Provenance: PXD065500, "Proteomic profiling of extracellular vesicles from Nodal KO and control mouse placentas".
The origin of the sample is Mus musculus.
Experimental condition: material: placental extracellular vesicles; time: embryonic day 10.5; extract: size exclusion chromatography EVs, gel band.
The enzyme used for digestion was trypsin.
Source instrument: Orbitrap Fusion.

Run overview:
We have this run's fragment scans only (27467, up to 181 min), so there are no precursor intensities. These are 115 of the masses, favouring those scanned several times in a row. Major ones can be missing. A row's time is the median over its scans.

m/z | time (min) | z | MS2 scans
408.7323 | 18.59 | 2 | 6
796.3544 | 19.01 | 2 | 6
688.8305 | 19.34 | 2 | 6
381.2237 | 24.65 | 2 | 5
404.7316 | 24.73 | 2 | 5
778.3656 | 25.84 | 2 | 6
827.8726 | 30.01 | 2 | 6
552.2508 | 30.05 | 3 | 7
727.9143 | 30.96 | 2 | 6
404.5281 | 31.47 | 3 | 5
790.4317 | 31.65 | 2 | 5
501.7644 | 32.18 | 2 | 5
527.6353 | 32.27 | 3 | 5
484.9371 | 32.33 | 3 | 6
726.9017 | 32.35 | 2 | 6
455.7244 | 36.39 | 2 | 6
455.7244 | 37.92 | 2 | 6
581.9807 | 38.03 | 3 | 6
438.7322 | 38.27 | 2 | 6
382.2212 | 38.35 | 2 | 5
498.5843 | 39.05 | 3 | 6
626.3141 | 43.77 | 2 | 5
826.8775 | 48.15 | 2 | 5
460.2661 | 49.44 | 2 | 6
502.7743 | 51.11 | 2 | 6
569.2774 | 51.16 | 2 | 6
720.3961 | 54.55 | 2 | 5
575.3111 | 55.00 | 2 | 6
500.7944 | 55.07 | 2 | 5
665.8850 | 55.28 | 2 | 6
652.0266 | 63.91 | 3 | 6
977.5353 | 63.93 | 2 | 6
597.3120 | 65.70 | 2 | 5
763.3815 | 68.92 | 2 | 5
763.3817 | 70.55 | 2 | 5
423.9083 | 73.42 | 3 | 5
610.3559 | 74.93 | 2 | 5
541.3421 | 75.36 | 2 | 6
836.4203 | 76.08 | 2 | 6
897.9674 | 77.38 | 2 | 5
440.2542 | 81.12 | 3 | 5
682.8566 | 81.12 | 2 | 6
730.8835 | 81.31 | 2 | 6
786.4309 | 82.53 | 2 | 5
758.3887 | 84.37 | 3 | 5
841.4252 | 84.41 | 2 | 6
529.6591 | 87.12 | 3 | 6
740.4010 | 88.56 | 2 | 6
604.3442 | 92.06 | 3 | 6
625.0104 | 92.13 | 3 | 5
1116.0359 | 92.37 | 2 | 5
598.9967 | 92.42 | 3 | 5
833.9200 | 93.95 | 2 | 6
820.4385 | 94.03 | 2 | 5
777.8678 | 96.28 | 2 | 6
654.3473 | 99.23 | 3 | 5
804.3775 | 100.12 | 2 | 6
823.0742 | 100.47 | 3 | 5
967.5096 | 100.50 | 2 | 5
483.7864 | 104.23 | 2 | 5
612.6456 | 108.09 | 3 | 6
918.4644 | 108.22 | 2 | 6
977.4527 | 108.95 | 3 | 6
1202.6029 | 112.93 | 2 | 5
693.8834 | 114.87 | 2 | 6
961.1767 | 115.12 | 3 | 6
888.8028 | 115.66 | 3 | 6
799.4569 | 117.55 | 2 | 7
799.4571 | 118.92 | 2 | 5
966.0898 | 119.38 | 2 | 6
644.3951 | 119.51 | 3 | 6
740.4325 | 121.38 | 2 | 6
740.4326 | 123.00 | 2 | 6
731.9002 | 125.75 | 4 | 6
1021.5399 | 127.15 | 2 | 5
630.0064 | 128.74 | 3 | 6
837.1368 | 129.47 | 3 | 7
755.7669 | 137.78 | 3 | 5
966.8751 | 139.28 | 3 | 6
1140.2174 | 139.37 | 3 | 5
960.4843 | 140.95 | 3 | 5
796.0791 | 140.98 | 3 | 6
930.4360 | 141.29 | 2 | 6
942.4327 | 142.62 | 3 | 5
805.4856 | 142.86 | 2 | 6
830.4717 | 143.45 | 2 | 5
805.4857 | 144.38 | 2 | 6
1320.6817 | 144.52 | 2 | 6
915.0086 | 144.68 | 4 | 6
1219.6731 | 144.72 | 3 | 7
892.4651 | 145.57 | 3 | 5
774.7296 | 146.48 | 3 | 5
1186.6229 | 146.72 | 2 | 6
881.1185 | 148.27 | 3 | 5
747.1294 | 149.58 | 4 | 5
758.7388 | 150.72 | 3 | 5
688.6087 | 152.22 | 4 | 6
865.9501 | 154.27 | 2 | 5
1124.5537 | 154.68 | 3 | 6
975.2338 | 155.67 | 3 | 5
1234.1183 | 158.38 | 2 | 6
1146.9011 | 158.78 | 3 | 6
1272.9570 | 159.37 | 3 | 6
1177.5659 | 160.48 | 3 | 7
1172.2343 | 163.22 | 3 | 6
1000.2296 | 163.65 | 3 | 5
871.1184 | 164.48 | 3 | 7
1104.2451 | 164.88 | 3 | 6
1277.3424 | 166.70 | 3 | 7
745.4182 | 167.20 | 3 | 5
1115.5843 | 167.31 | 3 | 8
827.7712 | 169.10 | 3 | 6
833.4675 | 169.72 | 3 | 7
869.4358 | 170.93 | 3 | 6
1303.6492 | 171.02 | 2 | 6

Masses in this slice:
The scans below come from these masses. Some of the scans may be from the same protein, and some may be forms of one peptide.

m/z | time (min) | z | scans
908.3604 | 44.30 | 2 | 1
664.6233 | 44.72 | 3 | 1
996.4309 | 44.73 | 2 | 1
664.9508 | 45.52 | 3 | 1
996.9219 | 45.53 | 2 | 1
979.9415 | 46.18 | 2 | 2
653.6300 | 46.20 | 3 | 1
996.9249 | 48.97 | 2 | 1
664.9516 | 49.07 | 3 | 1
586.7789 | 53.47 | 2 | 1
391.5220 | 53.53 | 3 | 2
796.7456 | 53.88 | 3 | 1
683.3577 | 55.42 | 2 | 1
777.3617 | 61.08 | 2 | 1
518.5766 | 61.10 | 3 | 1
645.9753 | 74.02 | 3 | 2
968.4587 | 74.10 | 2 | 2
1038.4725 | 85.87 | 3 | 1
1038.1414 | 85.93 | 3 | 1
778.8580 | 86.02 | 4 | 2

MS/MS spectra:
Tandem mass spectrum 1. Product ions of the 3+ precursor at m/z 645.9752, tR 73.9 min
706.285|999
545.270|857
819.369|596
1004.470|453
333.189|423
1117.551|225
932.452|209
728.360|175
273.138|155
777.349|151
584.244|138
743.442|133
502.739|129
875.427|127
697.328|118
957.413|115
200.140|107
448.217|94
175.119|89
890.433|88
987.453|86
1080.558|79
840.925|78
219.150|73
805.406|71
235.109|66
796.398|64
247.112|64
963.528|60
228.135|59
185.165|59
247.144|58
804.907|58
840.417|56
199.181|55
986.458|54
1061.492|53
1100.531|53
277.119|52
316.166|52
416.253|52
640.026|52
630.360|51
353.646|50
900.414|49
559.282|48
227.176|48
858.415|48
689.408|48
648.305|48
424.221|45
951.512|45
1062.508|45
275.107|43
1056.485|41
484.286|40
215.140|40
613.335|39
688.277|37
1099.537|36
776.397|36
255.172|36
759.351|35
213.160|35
Possible peptides:
1. NLKQEDFELLC[+58.0055]PDGTR - 90%
From: Serotransferrin (Tf, Q921I1)
Annotated peaks: 175.119 [y1], 333.189 [y3], 448.217 [y4], 545.270 [y5], 273.138 [y5++], 706.285 [y6], 353.646 [y6++], 819.369 [y7], 932.452 [y8], 1061.492 [y9], 228.135 [b2], 484.286 [b4], 613.335 [b5], 728.360 [b6], 875.427 [b7], 1004.470 [b8], 502.739 [b8++], 1117.551 [b9], 559.282 [b9++], 316.166 [y3-NH3], 688.277 [y6-H2O], 986.458 [b8-H2O], 987.453 [b8-NH3], 1099.537 [b9-H2O], 1100.531 [b9-NH3], 200.140 [a2], 199.181 [int(LL-CO)], 227.176 [int(LL)], 247.112 [int(LC[+58.0055]-CO)], 275.107 [int(LC[+58.0055])], 277.119 [int(FE)], 1062.508 [y9 isotope]

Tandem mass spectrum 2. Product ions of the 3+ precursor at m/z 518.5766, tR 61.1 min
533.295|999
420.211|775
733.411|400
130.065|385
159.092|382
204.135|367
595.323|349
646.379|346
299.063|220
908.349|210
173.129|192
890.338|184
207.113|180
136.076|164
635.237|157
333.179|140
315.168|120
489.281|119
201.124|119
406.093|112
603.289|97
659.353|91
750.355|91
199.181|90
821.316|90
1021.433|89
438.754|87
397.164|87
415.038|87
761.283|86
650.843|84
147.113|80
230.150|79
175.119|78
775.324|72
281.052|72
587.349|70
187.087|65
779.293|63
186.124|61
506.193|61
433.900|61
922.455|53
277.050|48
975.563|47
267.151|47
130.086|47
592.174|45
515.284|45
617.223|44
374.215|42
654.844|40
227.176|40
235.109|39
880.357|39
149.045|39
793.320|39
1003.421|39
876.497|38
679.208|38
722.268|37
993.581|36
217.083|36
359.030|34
Possible peptides:
1. TKC[+58.0055]DEWSIISEGK - 90%
From: Serotransferrin (Tf, Q921I1)
Annotated peaks: 147.113 [y1], 204.135 [y2], 333.179 [y3], 420.211 [y4], 533.295 [y5], 267.151 [y5++], 646.379 [y6], 733.411 [y7], 230.150 [b2], 506.193 [b4], 635.237 [b5], 821.316 [b6], 908.349 [b7], 1021.433 [b8], 130.086 [y1-NH3], 186.124 [y2-H2O], 315.168 [y3-H2O], 515.284 [y5-H2O], 617.223 [b5-H2O], 890.338 [b7-H2O], 1003.421 [b8-H2O], 793.320 [a6], 880.357 [a7], 173.129 [int(SI-CO)], 199.181 [int(II-CO)], 201.124 [int(SI)], 217.083 [int(SE)], 227.176 [int(II)], 277.050 [int(C[+58.0055]D)], 406.093 [int(C[+58.0055]DE)], 592.174 [int(C[+58.0055]DEW)], 159.092 [immonium W]

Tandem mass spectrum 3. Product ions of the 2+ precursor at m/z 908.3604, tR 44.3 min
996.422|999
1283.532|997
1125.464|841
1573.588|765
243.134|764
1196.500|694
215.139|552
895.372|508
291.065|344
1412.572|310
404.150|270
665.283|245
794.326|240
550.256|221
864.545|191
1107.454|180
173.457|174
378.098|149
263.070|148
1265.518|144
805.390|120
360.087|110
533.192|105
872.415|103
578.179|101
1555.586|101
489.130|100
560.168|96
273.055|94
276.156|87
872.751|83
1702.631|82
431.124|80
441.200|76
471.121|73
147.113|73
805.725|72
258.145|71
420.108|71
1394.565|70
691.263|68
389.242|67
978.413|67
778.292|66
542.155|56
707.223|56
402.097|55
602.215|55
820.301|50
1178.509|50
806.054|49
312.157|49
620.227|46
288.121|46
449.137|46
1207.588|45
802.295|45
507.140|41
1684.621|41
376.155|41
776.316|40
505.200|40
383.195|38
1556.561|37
Possible peptides:
1. IEC[+58.0055]ESAETTEDC[+58.0055]IEK - 90%
From: Serotransferrin (Tf, Q921I1)
Annotated peaks: 147.113 [y1], 276.156 [y2], 389.242 [y3], 550.256 [y4], 665.283 [y5], 794.326 [y6], 895.372 [y7], 996.422 [y8], 1125.464 [y9], 1196.500 [y10], 1283.532 [y11], 1412.572 [y12], 1573.588 [y13], 1702.631 [y14], 243.134 [b2], 404.150 [b3], 533.192 [b4], 620.227 [b5], 691.263 [b6], 820.301 [b7], 258.145 [y2-H2O], 776.316 [y6-H2O], 978.413 [y8-H2O], 1107.454 [y9-H2O], 1265.518 [y11-H2O], 1394.565 [y12-H2O], 1555.586 [y13-H2O], 1556.561 [y13-NH3], 778.292 [y13-H2O++], 1684.621 [y14-H2O], 602.215 [b5-H2O], 802.295 [b7-H2O], 215.139 [a2], 376.155 [a3], 505.200 [a4], 263.070 [int(EC[+58.0055]-CO)], 273.055 [int(EC[+58.0055]-H2O)], 288.121 [int(ESA)], 291.065 [int(EC[+58.0055])], 360.087 [int(C[+58.0055]ES-H2O)], 378.098 [int(C[+58.0055]ES)], 402.097 [int(EC[+58.0055]E-H2O)], 420.108 [int(EC[+58.0055]E)], 449.137 [int(C[+58.0055]ESA)], 507.140 [int(EC[+58.0055]ES)]

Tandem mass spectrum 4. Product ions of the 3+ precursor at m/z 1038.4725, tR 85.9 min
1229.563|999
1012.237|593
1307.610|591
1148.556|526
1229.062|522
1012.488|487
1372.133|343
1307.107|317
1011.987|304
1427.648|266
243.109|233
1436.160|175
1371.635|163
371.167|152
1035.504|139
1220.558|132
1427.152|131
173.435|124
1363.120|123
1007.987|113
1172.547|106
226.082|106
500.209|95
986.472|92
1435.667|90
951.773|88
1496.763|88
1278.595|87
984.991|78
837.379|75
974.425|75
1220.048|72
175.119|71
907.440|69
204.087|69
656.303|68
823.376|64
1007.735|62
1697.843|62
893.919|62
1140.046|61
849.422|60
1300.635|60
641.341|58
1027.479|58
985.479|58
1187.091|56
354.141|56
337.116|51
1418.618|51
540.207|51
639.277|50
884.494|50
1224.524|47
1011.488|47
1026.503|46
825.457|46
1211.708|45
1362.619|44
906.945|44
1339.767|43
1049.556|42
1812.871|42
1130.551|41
Possible peptides:
1. NQQEGVC[+58.0055]PEGSIDNSPVKWC[+58.0055]ALSHLER at M+1 - 90%
From: Serotransferrin (Tf, Q921I1)
Annotated peaks: 175.119 [y1], 641.341 [y5], 825.457 [y7], 986.472 [y8], 1172.547 [y9], 1300.635 [y10], 1496.763 [y12], 1697.843 [y14], 849.422 [y14++], 1812.871 [y15], 906.945 [y15++], 1035.504 [y18++], 1148.556 [y20++], 1229.062 [y21++], 1278.595 [y22++], 1307.107 [y23++], 1371.635 [y24++], 1435.667 [y25++], 243.109 [b2], 371.167 [b3], 500.209 [b4], 656.303 [b6], 1026.503 [y18-H2O++], 1140.046 [y20-NH3++], 1220.048 [y21-H2O++], 1220.558 [y21-NH3++], 1362.619 [y24-H2O++], 1363.120 [y24-NH3++], 1427.152 [y25-NH3++], 226.082 [b2-NH3], 354.141 [b3-NH3], 540.207 [b5-NH3], 639.277 [b6-NH3], 907.440 [y15++ isotope], 1229.563 [y21++ isotope], 1307.610 [y23++ isotope], 1372.133 [y24++ isotope], 1427.648 [y25-NH3++ isotope], 1436.160 [y25++ isotope]

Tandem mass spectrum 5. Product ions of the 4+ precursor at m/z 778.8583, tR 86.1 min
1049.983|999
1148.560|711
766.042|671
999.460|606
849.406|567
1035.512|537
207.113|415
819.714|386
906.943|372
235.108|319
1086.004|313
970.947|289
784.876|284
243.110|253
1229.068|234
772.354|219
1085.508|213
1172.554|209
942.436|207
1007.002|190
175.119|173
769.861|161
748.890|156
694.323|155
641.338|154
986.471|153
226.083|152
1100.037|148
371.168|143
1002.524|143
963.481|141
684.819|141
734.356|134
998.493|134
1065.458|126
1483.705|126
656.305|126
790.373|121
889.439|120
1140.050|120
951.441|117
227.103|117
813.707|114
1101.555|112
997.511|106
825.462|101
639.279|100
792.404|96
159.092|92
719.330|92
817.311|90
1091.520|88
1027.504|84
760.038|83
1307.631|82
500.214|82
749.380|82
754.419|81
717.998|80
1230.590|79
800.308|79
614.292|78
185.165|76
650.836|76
Possible peptides:
1. NQQEGVC[+58.0055]PEGSIDNSPVKWC[+58.0055]ALSHLER - 90%
From: Serotransferrin (Tf, Q921I1)
Annotated peaks: 175.119 [y1], 641.338 [y5], 754.419 [y6], 825.462 [y7], 986.471 [y8], 1172.554 [y9], 650.836 [y10++], 748.890 [y12++], 792.404 [y13++], 906.943 [y15++], 963.481 [y16++], 1007.002 [y17++], 1035.512 [y18++], 1100.037 [y19++], 1148.560 [y20++], 766.042 [y20+++], 1229.068 [y21++], 819.714 [y21+++], 243.110 [b2], 371.168 [b3], 500.214 [b4], 656.305 [b6], 817.311 [b7], 970.947 [b18++], 998.493 [y17-NH3++], 1091.520 [y19-NH3++], 1140.050 [y20-NH3++], 226.083 [b2-NH3], 639.279 [b6-NH3], 227.103 [int(PE)], 159.092 [immonium W], 749.380 [y12++ isotope]

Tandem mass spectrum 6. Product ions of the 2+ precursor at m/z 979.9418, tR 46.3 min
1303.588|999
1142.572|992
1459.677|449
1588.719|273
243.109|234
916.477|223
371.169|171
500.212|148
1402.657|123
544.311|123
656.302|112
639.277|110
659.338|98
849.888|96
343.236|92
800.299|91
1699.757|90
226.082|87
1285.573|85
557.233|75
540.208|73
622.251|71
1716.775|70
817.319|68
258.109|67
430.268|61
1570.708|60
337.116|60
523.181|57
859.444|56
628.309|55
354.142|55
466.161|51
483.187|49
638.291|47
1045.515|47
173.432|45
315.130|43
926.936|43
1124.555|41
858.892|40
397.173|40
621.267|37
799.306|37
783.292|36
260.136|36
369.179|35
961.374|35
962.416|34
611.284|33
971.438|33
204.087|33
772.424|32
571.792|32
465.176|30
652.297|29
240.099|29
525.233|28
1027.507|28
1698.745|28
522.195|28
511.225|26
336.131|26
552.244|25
Compared with scan 5, the neutral mass is about 1153.54 Da lighter. The peaks in common include that scan's b2, b3, b4, b6 and b7. Shifted by that mass, divided by the ion's charge: that scan's y20++ to 571.792 (y11++ here), y21++ to 652.297 (y12++ here).
Possible peptides:
1. NQQEGVC[+58.0055]PEGSIDNSPVK - 90%
From: Serotransferrin (Tf, Q921I1)
Annotated peaks: 343.236 [y3], 430.268 [y4], 544.311 [y5], 659.338 [y6], 772.424 [y7], 916.477 [y9], 1045.515 [y10], 1142.572 [y11], 571.792 [y11++], 1303.588 [y12], 652.297 [y12++], 1402.657 [y13], 1459.677 [y14], 1588.719 [y15], 1716.775 [y16], 858.892 [y16++], 243.109 [b2], 371.169 [b3], 500.212 [b4], 557.233 [b5], 656.302 [b6], 817.319 [b7], 1027.507 [y10-H2O], 1124.555 [y11-H2O], 1285.573 [y12-H2O], 1570.708 [y15-H2O], 1699.757 [y16-NH3], 849.888 [y16-H2O++], 226.082 [b2-NH3], 354.142 [b3-NH3], 483.187 [b4-NH3], 540.208 [b5-NH3], 638.291 [b6-H2O], 639.277 [b6-NH3], 799.306 [b7-H2O], 628.309 [a6], 971.438 [parent-NH3++], 240.099 [int(QE-H2O)], 258.109 [int(QE)], 315.130 [int(QEG)]

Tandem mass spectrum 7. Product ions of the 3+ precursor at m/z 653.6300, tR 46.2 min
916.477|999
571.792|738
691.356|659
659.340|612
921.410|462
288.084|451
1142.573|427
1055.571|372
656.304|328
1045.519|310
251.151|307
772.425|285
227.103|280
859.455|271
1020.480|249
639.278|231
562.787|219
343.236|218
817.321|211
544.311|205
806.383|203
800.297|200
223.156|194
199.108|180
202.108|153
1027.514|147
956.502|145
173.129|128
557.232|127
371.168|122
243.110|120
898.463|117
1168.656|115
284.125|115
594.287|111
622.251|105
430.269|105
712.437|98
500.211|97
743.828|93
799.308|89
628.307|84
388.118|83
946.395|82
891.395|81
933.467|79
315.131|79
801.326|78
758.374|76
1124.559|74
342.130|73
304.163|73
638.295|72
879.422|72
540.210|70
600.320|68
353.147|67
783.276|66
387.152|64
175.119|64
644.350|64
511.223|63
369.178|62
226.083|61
The same neutral mass as scan 6, in a different charge state and at about the same time. Recurring here: scan 6's y4, y5, y6, y7, y9, y10, y11 and y11++.
Possible peptides:
1. NQQEGVC[+58.0055]PEGSIDNSPVK - 90%
From: Serotransferrin (Tf, Q921I1)
Annotated peaks: 343.236 [y3], 430.269 [y4], 544.311 [y5], 659.340 [y6], 772.425 [y7], 859.455 [y8], 916.477 [y9], 1045.519 [y10], 1142.573 [y11], 571.792 [y11++], 243.110 [b2], 371.168 [b3], 500.211 [b4], 557.232 [b5], 656.304 [b6], 817.321 [b7], 898.463 [y9-H2O], 1027.514 [y10-H2O], 1124.559 [y11-H2O], 562.787 [y11-H2O++], 226.083 [b2-NH3], 540.210 [b5-NH3], 638.295 [b6-H2O], 639.278 [b6-NH3], 799.308 [b7-H2O], 800.297 [b7-NH3], 628.307 [a6], 199.108 [int(PE-CO)], 227.103 [int(PE)], 284.125 [int(PEG)], 315.131 [int(QEG)], 388.118 [int(C[+58.0055]PE)]

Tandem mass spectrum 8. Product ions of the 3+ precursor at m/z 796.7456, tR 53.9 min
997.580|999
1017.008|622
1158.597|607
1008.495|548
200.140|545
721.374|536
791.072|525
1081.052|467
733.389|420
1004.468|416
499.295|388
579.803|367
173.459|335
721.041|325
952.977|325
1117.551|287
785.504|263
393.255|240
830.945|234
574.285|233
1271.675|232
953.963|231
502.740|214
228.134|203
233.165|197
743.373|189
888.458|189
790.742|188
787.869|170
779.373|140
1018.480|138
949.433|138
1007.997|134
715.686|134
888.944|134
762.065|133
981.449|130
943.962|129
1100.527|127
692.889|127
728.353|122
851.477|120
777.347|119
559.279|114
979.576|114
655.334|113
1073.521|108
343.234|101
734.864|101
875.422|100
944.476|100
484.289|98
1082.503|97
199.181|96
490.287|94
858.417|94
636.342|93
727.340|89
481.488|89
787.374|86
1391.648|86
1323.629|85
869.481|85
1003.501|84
Relative to scan 1, this peptide measures about 452.31 Da heavier. Shared peaks include that scan's b2, b4, b6, b7, b8, b8++, b9 and b9++. Shifted by that mass, divided by the ion's charge: that scan's y3 to 785.504 (y7 here), y5 to 997.580 (y9 here), y5++ to 499.295 (y9++ here), y6 to 1158.597 (y10 here), y6++ to 579.803 (y10++ here).
Possible peptides:
1. NLKQEDFELLC[+58.0055]PDGTRKPVK - 90%
From: Serotransferrin (Tf, Q921I1)
Annotated peaks: 343.234 [y3], 785.504 [y7], 393.255 [y7++], 997.580 [y9], 499.295 [y9++], 1158.597 [y10], 579.803 [y10++], 1271.675 [y11], 636.342 [y11++], 692.889 [y12++], 830.945 [y14++], 888.458 [y15++], 952.977 [y16++], 1017.008 [y17++], 1081.052 [y18++], 721.041 [y18+++], 228.134 [b2], 484.289 [b4], 728.353 [b6], 875.422 [b7], 1004.468 [b8], 502.740 [b8++], 1117.551 [b9], 559.279 [b9++], 1391.648 [b11], 979.576 [y9-H2O], 490.287 [y9-H2O++], 943.962 [y16-H2O++], 944.476 [y16-NH3++], 1007.997 [y17-H2O++], 1008.495 [y17-NH3++], 1100.527 [b9-NH3], 200.140 [a2], 790.742 [parent-H2O+++], 791.072 [parent-NH3+++], 721.374 [y18+++ isotope], 888.944 [y15++ isotope]

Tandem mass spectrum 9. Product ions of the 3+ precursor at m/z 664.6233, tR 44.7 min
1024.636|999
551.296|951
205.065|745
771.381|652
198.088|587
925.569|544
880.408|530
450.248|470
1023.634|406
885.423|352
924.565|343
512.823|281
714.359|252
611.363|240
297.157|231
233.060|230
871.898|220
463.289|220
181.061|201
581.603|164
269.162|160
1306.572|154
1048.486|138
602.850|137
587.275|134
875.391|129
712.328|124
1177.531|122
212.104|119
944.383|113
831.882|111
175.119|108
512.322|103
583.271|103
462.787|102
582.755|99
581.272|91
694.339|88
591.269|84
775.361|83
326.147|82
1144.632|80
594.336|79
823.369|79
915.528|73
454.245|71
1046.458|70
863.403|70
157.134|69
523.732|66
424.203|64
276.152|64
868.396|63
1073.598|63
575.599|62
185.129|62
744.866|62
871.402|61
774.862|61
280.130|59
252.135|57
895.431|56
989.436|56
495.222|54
Possible peptides:
1. C[+58.0055]APNNKEEYNGYTGAFR - 90%
From: Serotransferrin (Tf, Q921I1)
Annotated peaks: 175.119 [y1], 450.248 [y4], 551.296 [y5], 276.152 [y5++], 714.359 [y6], 771.381 [y7], 885.423 [y8], 1048.486 [y9], 1177.531 [y10], 1306.572 [y11], 774.862 [y13++], 831.882 [y14++], 880.408 [y15++], 587.275 [y15+++], 233.060 [b2], 944.383 [b8], 868.396 [y8-NH3], 823.369 [y14-NH3++], 871.402 [y15-H2O++], 871.898 [y15-NH3++], 205.065 [a2], 212.104 [int(PN)], 326.147 [int(PNN)], 454.245 [int(PNNK)], 712.328 [int(PNNKEE)], 775.361 [y13++ isotope]

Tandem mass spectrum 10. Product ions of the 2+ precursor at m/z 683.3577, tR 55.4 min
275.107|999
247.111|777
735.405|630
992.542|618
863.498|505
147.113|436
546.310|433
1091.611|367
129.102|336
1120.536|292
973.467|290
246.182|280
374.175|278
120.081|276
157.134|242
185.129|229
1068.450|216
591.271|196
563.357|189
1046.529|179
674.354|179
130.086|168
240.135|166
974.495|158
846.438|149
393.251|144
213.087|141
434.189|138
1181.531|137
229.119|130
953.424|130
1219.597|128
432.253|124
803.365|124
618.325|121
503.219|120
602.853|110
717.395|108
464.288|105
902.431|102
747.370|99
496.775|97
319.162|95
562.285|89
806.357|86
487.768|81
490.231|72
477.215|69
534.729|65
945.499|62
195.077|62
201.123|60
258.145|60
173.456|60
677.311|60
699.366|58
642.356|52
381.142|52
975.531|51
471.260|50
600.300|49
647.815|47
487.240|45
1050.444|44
Possible peptides:
1. C[+58.0055]LVEKGDVAFVK - 90%
From: Serotransferrin (Tf, Q921I1)
Annotated peaks: 147.113 [y1], 246.182 [y2], 393.251 [y3], 464.288 [y4], 563.357 [y5], 735.405 [y7], 863.498 [y8], 432.253 [y8++], 992.542 [y9], 496.775 [y9++], 1091.611 [y10], 546.310 [y10++], 602.853 [y11++], 275.107 [b2], 374.175 [b3], 503.219 [b4], 803.365 [b7], 902.431 [b8], 973.467 [b9], 487.240 [b9++], 1120.536 [b10], 1219.597 [b11], 129.102 [y1-H2O], 130.086 [y1-NH3], 717.395 [y7-H2O], 487.768 [y9-H2O++], 247.111 [a2], 674.354 [parent-H2O++], 201.123 [int(VE-CO)], 229.119 [int(VE)], 240.135 [int(EK-H2O)], 258.145 [int(EK)], 120.081 [immonium F]

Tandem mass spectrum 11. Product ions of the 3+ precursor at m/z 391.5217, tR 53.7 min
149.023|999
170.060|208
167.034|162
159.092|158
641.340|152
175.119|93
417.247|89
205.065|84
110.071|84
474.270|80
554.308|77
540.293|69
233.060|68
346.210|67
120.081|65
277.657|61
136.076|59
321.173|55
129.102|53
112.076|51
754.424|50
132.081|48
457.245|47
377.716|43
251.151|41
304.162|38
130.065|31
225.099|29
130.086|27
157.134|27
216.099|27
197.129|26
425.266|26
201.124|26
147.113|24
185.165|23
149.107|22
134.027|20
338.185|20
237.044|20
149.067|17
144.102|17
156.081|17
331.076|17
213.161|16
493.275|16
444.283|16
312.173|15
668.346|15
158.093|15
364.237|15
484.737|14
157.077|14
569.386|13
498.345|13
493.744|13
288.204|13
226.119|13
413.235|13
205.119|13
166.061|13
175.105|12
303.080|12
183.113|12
Against scan 5, the neutral mass is about 1939.86 Da lighter. Recurring here: scan 5's y1, y5 and y6.
Possible peptides:
1. WC[+58.0055]ALSHLER - 90%
From: Serotransferrin (Tf, Q921I1)
Annotated peaks: 175.119 [y1], 304.162 [y2], 417.247 [y3], 554.308 [y4], 277.657 [y4++], 641.340 [y5], 321.173 [y5++], 754.424 [y6], 377.716 [y6++], 413.235 [y7++], 493.744 [y8++], 158.093 [y1-NH3], 484.737 [y8-H2O++], 338.185 [int(LSH)], 110.071 [immonium H], 159.092 [immonium W]

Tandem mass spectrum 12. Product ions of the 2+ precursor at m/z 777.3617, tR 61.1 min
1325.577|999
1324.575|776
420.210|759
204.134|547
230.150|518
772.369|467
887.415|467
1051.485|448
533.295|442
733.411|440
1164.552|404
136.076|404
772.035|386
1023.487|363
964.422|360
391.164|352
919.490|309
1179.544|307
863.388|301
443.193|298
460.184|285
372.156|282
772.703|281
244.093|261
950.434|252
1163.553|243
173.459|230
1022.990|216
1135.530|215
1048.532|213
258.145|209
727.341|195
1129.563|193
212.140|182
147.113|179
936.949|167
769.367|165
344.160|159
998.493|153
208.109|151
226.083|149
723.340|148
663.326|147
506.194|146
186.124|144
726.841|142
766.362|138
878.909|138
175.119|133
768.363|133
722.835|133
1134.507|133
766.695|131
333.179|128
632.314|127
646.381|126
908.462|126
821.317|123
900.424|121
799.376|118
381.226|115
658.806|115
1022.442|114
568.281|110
Same neutral mass as scan 2, at another charge and at about the same time. The peaks in common include scan 2's b6, y1, y2, y3, y4, y5, y6 and y7.
Possible peptides:
1. TKC[+58.0055]DEWSIISEGK - 90%
From: Serotransferrin (Tf, Q921I1)
Annotated peaks: 147.113 [y1], 204.134 [y2], 333.179 [y3], 420.210 [y4], 533.295 [y5], 646.381 [y6], 733.411 [y7], 919.490 [y8], 1048.532 [y9], 1163.553 [y10], 1324.575 [y11], 726.841 [y12++], 230.150 [b2], 391.164 [b3], 506.194 [b4], 821.317 [b6], 1134.507 [b9], 186.124 [y2-H2O], 212.140 [b2-H2O], 768.363 [parent-H2O++], 727.341 [y12++ isotope], 1325.577 [y11 isotope]

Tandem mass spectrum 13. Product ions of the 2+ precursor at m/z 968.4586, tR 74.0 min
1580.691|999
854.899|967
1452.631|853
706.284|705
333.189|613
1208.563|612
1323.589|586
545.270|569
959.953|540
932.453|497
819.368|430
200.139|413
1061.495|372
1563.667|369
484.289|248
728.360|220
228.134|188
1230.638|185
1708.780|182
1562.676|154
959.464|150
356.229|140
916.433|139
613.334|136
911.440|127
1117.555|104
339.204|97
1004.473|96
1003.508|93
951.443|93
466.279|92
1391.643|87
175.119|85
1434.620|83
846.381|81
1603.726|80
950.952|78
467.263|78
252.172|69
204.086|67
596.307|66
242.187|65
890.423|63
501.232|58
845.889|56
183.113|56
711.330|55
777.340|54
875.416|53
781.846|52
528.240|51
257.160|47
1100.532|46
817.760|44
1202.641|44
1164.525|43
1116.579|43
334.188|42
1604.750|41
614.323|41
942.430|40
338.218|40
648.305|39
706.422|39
The same neutral mass as scan 1, at another charge and at about the same time. Recurring here: scan 1's b9, y1, y3, y5, y6, y7, y8 and y9.
Possible peptides:
1. NLKQEDFELLC[+58.0055]PDGTR - 90%
From: Serotransferrin (Tf, Q921I1)
Annotated peaks: 175.119 [y1], 333.189 [y3], 545.270 [y5], 706.284 [y6], 819.368 [y7], 932.453 [y8], 1061.495 [y9], 1208.563 [y10], 1323.589 [y11], 1452.631 [y12], 1580.691 [y13], 1708.780 [y14], 854.899 [y14++], 911.440 [y15++], 228.134 [b2], 356.229 [b3], 484.289 [b4], 613.334 [b5], 728.360 [b6], 1004.473 [b8], 1117.555 [b9], 1230.638 [b10], 1391.643 [b11], 1603.726 [b13], 528.240 [y5-NH3], 1434.620 [y12-H2O], 1562.676 [y13-H2O], 1563.667 [y13-NH3], 781.846 [y13-H2O++], 845.889 [y14-H2O++], 846.381 [y14-NH3++], 338.218 [b3-H2O], 339.204 [b3-NH3], 466.279 [b4-H2O], 467.263 [b4-NH3], 596.307 [b5-NH3], 711.330 [b6-NH3], 1100.532 [b9-NH3], 200.139 [a2], 1202.641 [a10], 959.464 [parent-H2O++], 959.953 [parent-NH3++], 242.187 [int(LK)], 257.160 [int(KQ)], 501.232 [int(KQED)], 334.188 [y3 isotope], 1604.750 [b13 isotope]

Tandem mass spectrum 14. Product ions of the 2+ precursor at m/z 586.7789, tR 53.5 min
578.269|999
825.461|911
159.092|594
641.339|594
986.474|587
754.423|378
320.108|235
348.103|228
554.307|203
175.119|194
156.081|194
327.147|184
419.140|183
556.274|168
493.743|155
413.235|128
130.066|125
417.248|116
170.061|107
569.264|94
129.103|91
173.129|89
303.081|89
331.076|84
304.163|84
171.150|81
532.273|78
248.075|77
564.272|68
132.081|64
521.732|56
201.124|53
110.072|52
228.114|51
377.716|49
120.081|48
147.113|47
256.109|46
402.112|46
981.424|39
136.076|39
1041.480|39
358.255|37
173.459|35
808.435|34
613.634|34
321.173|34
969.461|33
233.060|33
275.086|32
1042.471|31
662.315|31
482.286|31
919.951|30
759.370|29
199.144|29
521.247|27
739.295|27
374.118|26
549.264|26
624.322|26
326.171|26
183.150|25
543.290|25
The same neutral mass as scan 11, in a different charge state and at about the same time. Recurring here: that scan's y3, y4, y5, y5++, y6, y6++, y7++ and y8++.
Possible peptides:
1. WC[+58.0055]ALSHLER - 90%
From: Serotransferrin (Tf, Q921I1)
Annotated peaks: 175.119 [y1], 304.163 [y2], 417.248 [y3], 554.307 [y4], 641.339 [y5], 321.173 [y5++], 754.423 [y6], 377.716 [y6++], 825.461 [y7], 413.235 [y7++], 986.474 [y8], 493.743 [y8++], 348.103 [b2], 419.140 [b3], 808.435 [y7-NH3], 320.108 [a2], 578.269 [parent-NH3++], 173.129 [int(LS-CO)], 201.124 [int(LS)], 233.060 [int(C[+58.0055]A)], 110.072 [immonium H], 159.092 [immonium W]

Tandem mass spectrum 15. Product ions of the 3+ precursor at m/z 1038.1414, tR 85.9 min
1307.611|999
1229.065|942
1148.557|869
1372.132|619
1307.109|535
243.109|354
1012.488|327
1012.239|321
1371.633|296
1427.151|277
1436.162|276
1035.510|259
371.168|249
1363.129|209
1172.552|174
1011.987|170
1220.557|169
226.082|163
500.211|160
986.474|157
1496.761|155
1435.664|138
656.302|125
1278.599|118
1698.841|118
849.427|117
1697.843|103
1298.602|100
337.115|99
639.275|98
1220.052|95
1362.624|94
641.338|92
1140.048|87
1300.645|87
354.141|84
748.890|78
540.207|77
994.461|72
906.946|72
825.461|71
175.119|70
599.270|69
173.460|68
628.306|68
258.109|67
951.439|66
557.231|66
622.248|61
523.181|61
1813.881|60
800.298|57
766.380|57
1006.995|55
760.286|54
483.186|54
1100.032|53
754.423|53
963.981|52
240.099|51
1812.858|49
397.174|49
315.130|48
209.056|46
The same neutral mass as scan 5, in a different charge state and at about the same time. Shared peaks include that scan's y9, y12++, y15++, y17++, y18++, y19++, y20++ and y21++.
Possible peptides:
1. NQQEGVC[+58.0055]PEGSIDNSPVKWC[+58.0055]ALSHLER - 90%
From: Serotransferrin (Tf, Q921I1)
Annotated peaks: 175.119 [y1], 641.338 [y5], 754.423 [y6], 825.461 [y7], 986.474 [y8], 1172.552 [y9], 1300.645 [y10], 1496.761 [y12], 748.890 [y12++], 1697.843 [y14], 849.427 [y14++], 1812.858 [y15], 906.946 [y15++], 1006.995 [y17++], 1035.510 [y18++], 1100.032 [y19++], 1148.557 [y20++], 1229.065 [y21++], 1278.599 [y22++], 1307.109 [y23++], 1371.633 [y24++], 1435.664 [y25++], 243.109 [b2], 371.168 [b3], 500.211 [b4], 557.231 [b5], 656.302 [b6], 1140.048 [y20-NH3++], 1220.052 [y21-H2O++], 1220.557 [y21-NH3++], 1298.602 [y23-NH3++], 1362.624 [y24-H2O++], 1363.129 [y24-NH3++], 1427.151 [y25-NH3++], 226.082 [b2-NH3], 354.141 [b3-NH3], 483.186 [b4-NH3], 540.207 [b5-NH3], 639.275 [b6-NH3], 800.298 [b7-NH3], 628.306 [a6], 240.099 [int(QE-H2O)], 258.109 [int(QE)], 315.130 [int(QEG)], 599.270 [int(PEGSID)], 1307.611 [y23++ isotope], 1372.132 [y24++ isotope], 1436.162 [y25++ isotope], 1698.841 [y14 isotope], 1813.881 [y15 isotope]

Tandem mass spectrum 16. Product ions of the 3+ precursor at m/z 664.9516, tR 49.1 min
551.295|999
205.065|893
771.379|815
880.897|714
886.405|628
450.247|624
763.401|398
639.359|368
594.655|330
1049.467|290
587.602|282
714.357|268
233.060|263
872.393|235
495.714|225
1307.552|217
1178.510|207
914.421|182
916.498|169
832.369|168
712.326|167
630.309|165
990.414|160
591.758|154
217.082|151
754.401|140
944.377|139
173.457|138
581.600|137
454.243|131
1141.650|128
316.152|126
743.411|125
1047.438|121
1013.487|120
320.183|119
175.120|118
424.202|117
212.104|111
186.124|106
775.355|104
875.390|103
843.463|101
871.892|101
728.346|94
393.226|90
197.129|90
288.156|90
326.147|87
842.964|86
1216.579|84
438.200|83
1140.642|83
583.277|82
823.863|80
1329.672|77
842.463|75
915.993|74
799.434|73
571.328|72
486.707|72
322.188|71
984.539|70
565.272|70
Against scan 9, the neutral mass is about 0.98 Da heavier. The peaks in common include scan 9's b2, b8, y1, y4, y5, y6 and y7. Moved by the same mass, divided by the ion's charge: scan 9's y8 to 886.405, y9 to 1049.467, y10 to 1178.510, y11 to 1307.552, y13++ to 775.355.
Possible peptides:
1. C[+58.0055]APNNKEEYN[+0.9840]GYTGAFR - 90%
From: Serotransferrin (Tf, Q921I1)
Annotated peaks: 175.120 [y1], 322.188 [y2], 393.226 [y3], 450.247 [y4], 551.295 [y5], 714.357 [y6], 771.379 [y7], 886.405 [y8], 1049.467 [y9], 1178.510 [y10], 1307.552 [y11], 775.355 [y13++], 832.369 [y14++], 880.897 [y15++], 587.602 [y15+++], 233.060 [b2], 944.377 [b8], 823.863 [y14-NH3++], 871.892 [y15-H2O++], 872.393 [y15-NH3++], 205.065 [a2], 212.104 [int(PN)], 326.147 [int(PNN)], 454.243 [int(PNNK)], 583.277 [int(PNNKE)], 712.326 [int(PNNKEE)]

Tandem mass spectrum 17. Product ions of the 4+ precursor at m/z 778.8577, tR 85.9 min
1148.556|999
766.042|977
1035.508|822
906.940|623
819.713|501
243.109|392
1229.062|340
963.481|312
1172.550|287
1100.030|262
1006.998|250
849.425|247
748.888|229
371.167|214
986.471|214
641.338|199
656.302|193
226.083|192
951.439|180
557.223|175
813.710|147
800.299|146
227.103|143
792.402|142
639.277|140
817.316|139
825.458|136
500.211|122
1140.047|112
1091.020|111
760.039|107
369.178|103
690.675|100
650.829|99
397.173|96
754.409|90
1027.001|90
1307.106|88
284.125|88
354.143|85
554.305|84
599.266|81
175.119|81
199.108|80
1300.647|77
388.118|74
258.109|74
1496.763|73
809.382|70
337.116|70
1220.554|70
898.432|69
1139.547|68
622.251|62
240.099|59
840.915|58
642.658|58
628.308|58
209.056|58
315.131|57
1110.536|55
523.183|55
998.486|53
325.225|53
Same neutral mass as scan 15, at another charge and at about the same time. Recurring here: that scan's y14++, y15++, y17++, y18++, y19++, y20++, y21++ and y23++.
Possible peptides:
1. NQQEGVC[+58.0055]PEGSIDNSPVKWC[+58.0055]ALSHLER - 90%
From: Serotransferrin (Tf, Q921I1)
Annotated peaks: 175.119 [y1], 554.305 [y4], 641.338 [y5], 825.458 [y7], 986.471 [y8], 1172.550 [y9], 1300.647 [y10], 650.829 [y10++], 1496.763 [y12], 748.888 [y12++], 792.402 [y13++], 849.425 [y14++], 906.940 [y15++], 963.481 [y16++], 642.658 [y16+++], 1006.998 [y17++], 1035.508 [y18++], 690.675 [y18+++], 1100.030 [y19++], 1148.556 [y20++], 766.042 [y20+++], 1229.062 [y21++], 819.713 [y21+++], 1307.106 [y23++], 243.109 [b2], 371.167 [b3], 500.211 [b4], 656.302 [b6], 817.316 [b7], 840.915 [y14-NH3++], 898.432 [y15-NH3++], 998.486 [y17-NH3++], 1027.001 [y18-NH3++], 1091.020 [y19-H2O++], 1139.547 [y20-H2O++], 1140.047 [y20-NH3++], 1220.554 [y21-NH3++], 226.083 [b2-NH3], 354.143 [b3-NH3], 639.277 [b6-NH3], 628.308 [a6], 199.108 [int(PE-CO)], 227.103 [int(PE)], 240.099 [int(QE-H2O)], 258.109 [int(QE)], 284.125 [int(PEG)], 315.131 [int(QEG)], 325.225 [int(PVK)], 388.118 [int(C[+58.0055]PE)], 599.266 [int(PEGSID)]

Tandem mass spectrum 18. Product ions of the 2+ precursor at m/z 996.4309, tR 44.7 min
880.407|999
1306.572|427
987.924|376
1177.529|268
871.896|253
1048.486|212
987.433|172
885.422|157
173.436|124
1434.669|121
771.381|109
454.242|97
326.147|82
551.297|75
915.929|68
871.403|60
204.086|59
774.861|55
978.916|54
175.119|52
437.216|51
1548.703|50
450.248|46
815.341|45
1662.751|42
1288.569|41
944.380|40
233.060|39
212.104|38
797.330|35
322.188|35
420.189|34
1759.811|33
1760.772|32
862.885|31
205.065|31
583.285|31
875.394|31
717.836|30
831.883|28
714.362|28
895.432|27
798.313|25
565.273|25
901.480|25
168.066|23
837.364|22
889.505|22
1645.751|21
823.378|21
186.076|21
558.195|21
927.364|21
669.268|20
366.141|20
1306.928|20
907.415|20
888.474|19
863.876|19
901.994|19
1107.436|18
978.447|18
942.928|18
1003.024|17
The same neutral mass as scan 9, in a different charge state and at about the same time. Shared peaks include scan 9's y7, y8, y9, y10, y11, y13++, y14++ and y15++.
Possible peptides:
1. C[+58.0055]APNNKEEYNGYTGAFR - 90%
From: Serotransferrin (Tf, Q921I1)
Annotated peaks: 175.119 [y1], 322.188 [y2], 450.248 [y4], 551.297 [y5], 714.362 [y6], 771.381 [y7], 885.422 [y8], 1048.486 [y9], 1177.529 [y10], 1306.572 [y11], 1434.669 [y12], 717.836 [y12++], 1548.703 [y13], 774.861 [y13++], 1662.751 [y14], 831.883 [y14++], 1759.811 [y15], 880.407 [y15++], 915.929 [y16++], 233.060 [b2], 558.195 [b5], 815.341 [b7], 944.380 [b8], 1107.436 [b9], 1288.569 [y11-H2O], 823.378 [y14-NH3++], 871.403 [y15-H2O++], 871.896 [y15-NH3++], 907.415 [y16-NH3++], 669.268 [b6-NH3], 797.330 [b7-H2O], 798.313 [b7-NH3], 927.364 [b8-NH3], 205.065 [a2], 987.433 [parent-H2O++], 987.924 [parent-NH3++], 212.104 [int(PN)], 326.147 [int(PNN)], 454.242 [int(PNNK)], 583.285 [int(PNNKE)]

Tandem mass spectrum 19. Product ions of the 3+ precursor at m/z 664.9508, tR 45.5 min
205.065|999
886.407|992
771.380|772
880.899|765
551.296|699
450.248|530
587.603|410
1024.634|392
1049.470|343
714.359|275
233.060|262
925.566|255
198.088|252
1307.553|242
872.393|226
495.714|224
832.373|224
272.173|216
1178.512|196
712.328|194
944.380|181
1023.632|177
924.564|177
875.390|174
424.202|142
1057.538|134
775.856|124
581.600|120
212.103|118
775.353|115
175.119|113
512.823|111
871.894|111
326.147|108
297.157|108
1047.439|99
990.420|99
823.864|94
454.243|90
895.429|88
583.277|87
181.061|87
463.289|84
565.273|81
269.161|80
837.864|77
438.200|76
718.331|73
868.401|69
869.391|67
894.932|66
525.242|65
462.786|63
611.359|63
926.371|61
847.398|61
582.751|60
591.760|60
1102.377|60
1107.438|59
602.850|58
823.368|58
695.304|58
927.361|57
Same precursor as scan 16, but 4 min earlier. Shared peaks include scan 16's y8, y9, y10, y11, y13++, y14++, y15++ and y15+++.
Possible peptides:
1. C[+58.0055]APNNKEEYN[+0.9840]GYTGAFR - 90%
From: Serotransferrin (Tf, Q921I1)
Annotated peaks: 175.119 [y1], 450.248 [y4], 551.296 [y5], 714.359 [y6], 771.380 [y7], 886.407 [y8], 1049.470 [y9], 525.242 [y9++], 1178.512 [y10], 1307.553 [y11], 718.331 [y12++], 775.353 [y13++], 832.373 [y14++], 880.899 [y15++], 587.603 [y15+++], 233.060 [b2], 944.380 [b8], 1107.438 [b9], 868.401 [y8-H2O], 823.368 [y14-H2O++], 823.864 [y14-NH3++], 871.894 [y15-H2O++], 872.393 [y15-NH3++], 926.371 [b8-H2O], 927.361 [b8-NH3], 205.065 [a2], 212.103 [int(PN)], 326.147 [int(PNN)], 454.243 [int(PNNK)], 583.277 [int(PNNKE)], 712.328 [int(PNNKEE)], 775.856 [y13++ isotope], 869.391 [y8-H2O isotope]

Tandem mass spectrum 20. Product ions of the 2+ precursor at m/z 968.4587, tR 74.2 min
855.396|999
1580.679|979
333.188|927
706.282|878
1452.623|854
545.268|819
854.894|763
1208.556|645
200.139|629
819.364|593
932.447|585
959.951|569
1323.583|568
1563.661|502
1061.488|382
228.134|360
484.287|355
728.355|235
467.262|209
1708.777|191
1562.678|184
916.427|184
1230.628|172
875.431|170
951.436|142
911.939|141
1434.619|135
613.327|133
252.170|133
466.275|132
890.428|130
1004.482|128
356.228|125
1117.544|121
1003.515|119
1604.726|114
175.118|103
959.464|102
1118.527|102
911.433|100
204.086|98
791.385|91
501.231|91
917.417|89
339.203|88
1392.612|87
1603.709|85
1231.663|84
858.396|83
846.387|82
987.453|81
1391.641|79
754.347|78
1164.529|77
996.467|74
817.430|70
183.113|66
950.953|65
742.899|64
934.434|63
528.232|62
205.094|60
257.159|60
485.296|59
Same precursor as scan 13 and at about the same time. The peaks in common include scan 13's y9, y10, y11, y12, y13, y14, y14++ and y15++.
Possible peptides:
1. NLKQEDFELLC[+58.0055]PDGTR - 90%
From: Serotransferrin (Tf, Q921I1)
Annotated peaks: 175.118 [y1], 333.188 [y3], 545.268 [y5], 706.282 [y6], 819.364 [y7], 932.447 [y8], 1061.488 [y9], 1208.556 [y10], 1323.583 [y11], 1452.623 [y12], 1580.679 [y13], 1708.777 [y14], 854.894 [y14++], 911.433 [y15++], 228.134 [b2], 356.228 [b3], 484.287 [b4], 613.327 [b5], 728.355 [b6], 875.431 [b7], 1117.544 [b9], 1230.628 [b10], 1391.641 [b11], 1603.709 [b13], 528.232 [y5-NH3], 1434.619 [y12-H2O], 1562.678 [y13-H2O], 1563.661 [y13-NH3], 846.387 [y14-NH3++], 339.203 [b3-NH3], 466.275 [b4-H2O], 467.262 [b4-NH3], 858.396 [b7-NH3], 200.139 [a2], 959.951 [parent-NH3++], 257.159 [int(KQ)], 501.231 [int(KQED)], 485.296 [b4 isotope], 855.396 [y14++ isotope], 911.939 [y15++ isotope], 1604.726 [b13 isotope]

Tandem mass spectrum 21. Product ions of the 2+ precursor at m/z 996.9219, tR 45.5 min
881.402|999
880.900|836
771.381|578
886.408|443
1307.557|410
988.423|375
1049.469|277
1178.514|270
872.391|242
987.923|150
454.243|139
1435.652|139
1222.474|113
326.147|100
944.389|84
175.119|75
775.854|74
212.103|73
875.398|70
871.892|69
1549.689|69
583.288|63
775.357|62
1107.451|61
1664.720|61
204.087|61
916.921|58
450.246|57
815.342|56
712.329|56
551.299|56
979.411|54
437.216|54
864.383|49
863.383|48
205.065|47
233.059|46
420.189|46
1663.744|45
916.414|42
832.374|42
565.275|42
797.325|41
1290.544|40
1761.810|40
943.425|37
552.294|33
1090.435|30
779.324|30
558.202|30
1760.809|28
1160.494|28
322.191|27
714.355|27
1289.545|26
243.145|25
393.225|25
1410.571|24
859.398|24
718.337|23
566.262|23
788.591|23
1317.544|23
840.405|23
The same neutral mass as scan 19, in a different charge state and at about the same time. Shared peaks include that scan's y8, y9, y10, y11, y12++, y13++, y14++ and y15++.
Possible peptides:
1. C[+58.0055]APNNKEEYN[+0.9840]GYTGAFR - 90%
From: Serotransferrin (Tf, Q921I1)
Annotated peaks: 175.119 [y1], 322.191 [y2], 393.225 [y3], 450.246 [y4], 551.299 [y5], 714.355 [y6], 771.381 [y7], 886.408 [y8], 1049.469 [y9], 1178.514 [y10], 1307.557 [y11], 1435.652 [y12], 718.337 [y12++], 1549.689 [y13], 775.357 [y13++], 1663.744 [y14], 832.374 [y14++], 1760.809 [y15], 880.900 [y15++], 916.414 [y16++], 233.059 [b2], 558.202 [b5], 815.342 [b7], 944.389 [b8], 1107.451 [b9], 1222.474 [b10], 1160.494 [y10-H2O], 1289.545 [y11-H2O], 1290.544 [y11-NH3], 871.892 [y15-H2O++], 872.391 [y15-NH3++], 797.325 [b7-H2O], 1090.435 [b9-NH3], 205.065 [a2], 987.923 [parent-H2O++], 988.423 [parent-NH3++], 212.103 [int(PN)], 243.145 [int(NK)], 326.147 [int(PNN)], 454.243 [int(PNNK)], 583.288 [int(PNNKE)], 712.329 [int(PNNKEE)], 552.294 [y5 isotope], 775.854 [y13++ isotope], 881.402 [y15++ isotope], 916.921 [y16++ isotope], 1664.720 [y14 isotope], 1761.810 [y15 isotope]

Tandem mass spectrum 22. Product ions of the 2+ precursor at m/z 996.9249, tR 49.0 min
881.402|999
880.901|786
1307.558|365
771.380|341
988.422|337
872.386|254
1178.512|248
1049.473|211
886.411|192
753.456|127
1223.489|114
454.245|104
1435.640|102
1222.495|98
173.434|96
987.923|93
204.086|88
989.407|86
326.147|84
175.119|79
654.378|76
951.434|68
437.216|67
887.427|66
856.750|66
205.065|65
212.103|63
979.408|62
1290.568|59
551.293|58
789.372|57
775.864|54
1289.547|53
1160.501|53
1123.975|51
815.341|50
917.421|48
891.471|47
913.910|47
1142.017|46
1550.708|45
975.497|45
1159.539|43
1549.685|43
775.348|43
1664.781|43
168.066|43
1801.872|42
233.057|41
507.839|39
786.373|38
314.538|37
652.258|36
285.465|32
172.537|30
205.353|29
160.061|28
Same neutral mass as scan 16, at another charge and at about the same time. Recurring here: that scan's y5, y7, y8, y9, y10, y11, y13++ and y15++.
Possible peptides:
1. C[+58.0055]APNNKEEYN[+0.9840]GYTGAFR - 90%
From: Serotransferrin (Tf, Q921I1)
Annotated peaks: 175.119 [y1], 551.293 [y5], 771.380 [y7], 886.411 [y8], 1049.473 [y9], 1178.512 [y10], 1307.558 [y11], 1435.640 [y12], 1549.685 [y13], 775.348 [y13++], 880.901 [y15++], 233.057 [b2], 815.341 [b7], 1222.495 [b10], 1160.501 [y10-H2O], 1289.547 [y11-H2O], 872.386 [y15-NH3++], 205.065 [a2], 987.923 [parent-H2O++], 988.422 [parent-NH3++], 212.103 [int(PN)], 326.147 [int(PNN)], 454.245 [int(PNNK)], 881.402 [y15++ isotope], 887.427 [y8 isotope], 1223.489 [b10 isotope], 1290.568 [y11-H2O isotope], 1550.708 [y13 isotope]

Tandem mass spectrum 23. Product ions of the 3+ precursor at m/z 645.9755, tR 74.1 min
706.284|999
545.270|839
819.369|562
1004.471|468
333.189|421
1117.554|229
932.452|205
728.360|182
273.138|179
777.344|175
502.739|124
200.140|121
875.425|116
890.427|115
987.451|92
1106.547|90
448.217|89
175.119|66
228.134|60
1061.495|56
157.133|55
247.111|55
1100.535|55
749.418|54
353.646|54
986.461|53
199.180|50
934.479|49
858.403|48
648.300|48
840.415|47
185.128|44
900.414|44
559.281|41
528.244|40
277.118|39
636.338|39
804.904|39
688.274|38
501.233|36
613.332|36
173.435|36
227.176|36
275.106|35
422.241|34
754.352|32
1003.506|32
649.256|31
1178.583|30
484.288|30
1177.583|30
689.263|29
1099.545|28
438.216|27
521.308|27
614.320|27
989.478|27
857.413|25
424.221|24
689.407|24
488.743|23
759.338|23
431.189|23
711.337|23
Same precursor as scan 1 and at about the same time. Recurring here: that scan's y4, y5, y5++, y6, y6++, y7, y8 and y9.
Possible peptides:
1. NLKQEDFELLC[+58.0055]PDGTR - 90%
From: Serotransferrin (Tf, Q921I1)
Annotated peaks: 175.119 [y1], 333.189 [y3], 448.217 [y4], 545.270 [y5], 273.138 [y5++], 706.284 [y6], 353.646 [y6++], 819.369 [y7], 932.452 [y8], 1061.495 [y9], 228.134 [b2], 484.288 [b4], 613.332 [b5], 728.360 [b6], 875.425 [b7], 438.216 [b7++], 1004.471 [b8], 502.739 [b8++], 1117.554 [b9], 559.281 [b9++], 431.189 [y4-NH3], 528.244 [y5-NH3], 688.274 [y6-H2O], 689.263 [y6-NH3], 711.337 [b6-NH3], 857.413 [b7-H2O], 858.403 [b7-NH3], 986.461 [b8-H2O], 987.451 [b8-NH3], 1099.545 [b9-H2O], 1100.535 [b9-NH3], 200.140 [a2], 199.180 [int(LL-CO)], 227.176 [int(LL)], 247.111 [int(LC[+58.0055]-CO)], 275.106 [int(LC[+58.0055])], 277.118 [int(FE)], 501.233 [int(KQED)]

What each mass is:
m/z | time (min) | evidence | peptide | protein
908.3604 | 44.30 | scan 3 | IEC[+58.0055]ESAETTEDC[+58.0055]IEK | Tf
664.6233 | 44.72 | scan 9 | C[+58.0055]APNNKEEYNGYTGAFR | Tf
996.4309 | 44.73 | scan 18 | C[+58.0055]APNNKEEYNGYTGAFR | Tf
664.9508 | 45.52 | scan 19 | C[+58.0055]APNNKEEYN[+0.9840]GYTGAFR | Tf
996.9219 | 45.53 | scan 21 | C[+58.0055]APNNKEEYN[+0.9840]GYTGAFR | Tf
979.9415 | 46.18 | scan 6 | NQQEGVC[+58.0055]PEGSIDNSPVK | Tf
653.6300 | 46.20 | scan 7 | NQQEGVC[+58.0055]PEGSIDNSPVK | Tf
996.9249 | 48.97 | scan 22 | C[+58.0055]APNNKEEYN[+0.9840]GYTGAFR | Tf
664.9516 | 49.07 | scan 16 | C[+58.0055]APNNKEEYN[+0.9840]GYTGAFR | Tf
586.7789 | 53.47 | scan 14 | WC[+58.0055]ALSHLER | Tf
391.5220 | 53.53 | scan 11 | WC[+58.0055]ALSHLER | Tf
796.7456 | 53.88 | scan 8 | NLKQEDFELLC[+58.0055]PDGTRKPVK | Tf
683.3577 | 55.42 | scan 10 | C[+58.0055]LVEKGDVAFVK | Tf
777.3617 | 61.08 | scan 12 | TKC[+58.0055]DEWSIISEGK | Tf
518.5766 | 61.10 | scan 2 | TKC[+58.0055]DEWSIISEGK | Tf
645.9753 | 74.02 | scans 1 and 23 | NLKQEDFELLC[+58.0055]PDGTR | Tf
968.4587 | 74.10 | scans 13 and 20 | NLKQEDFELLC[+58.0055]PDGTR | Tf
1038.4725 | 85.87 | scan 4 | NQQEGVC[+58.0055]PEGSIDNSPVKWC[+58.0055]ALSHLER at M+1 | Tf
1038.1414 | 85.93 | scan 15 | NQQEGVC[+58.0055]PEGSIDNSPVKWC[+58.0055]ALSHLER | Tf
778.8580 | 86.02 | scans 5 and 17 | NQQEGVC[+58.0055]PEGSIDNSPVKWC[+58.0055]ALSHLER | Tf

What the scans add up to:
- Scans 1, 2, 3, 4, 5, 6, 7, 8, 9, 10, 11, 12, 13, 14, 15, 16, 17, 18, 19, 20, 21, 22 and 23: 9 peptides of Serotransferrin (Tf, Q921I1). These scans cover residues 344-398, 526-554 and 573-592 of its 697 residues.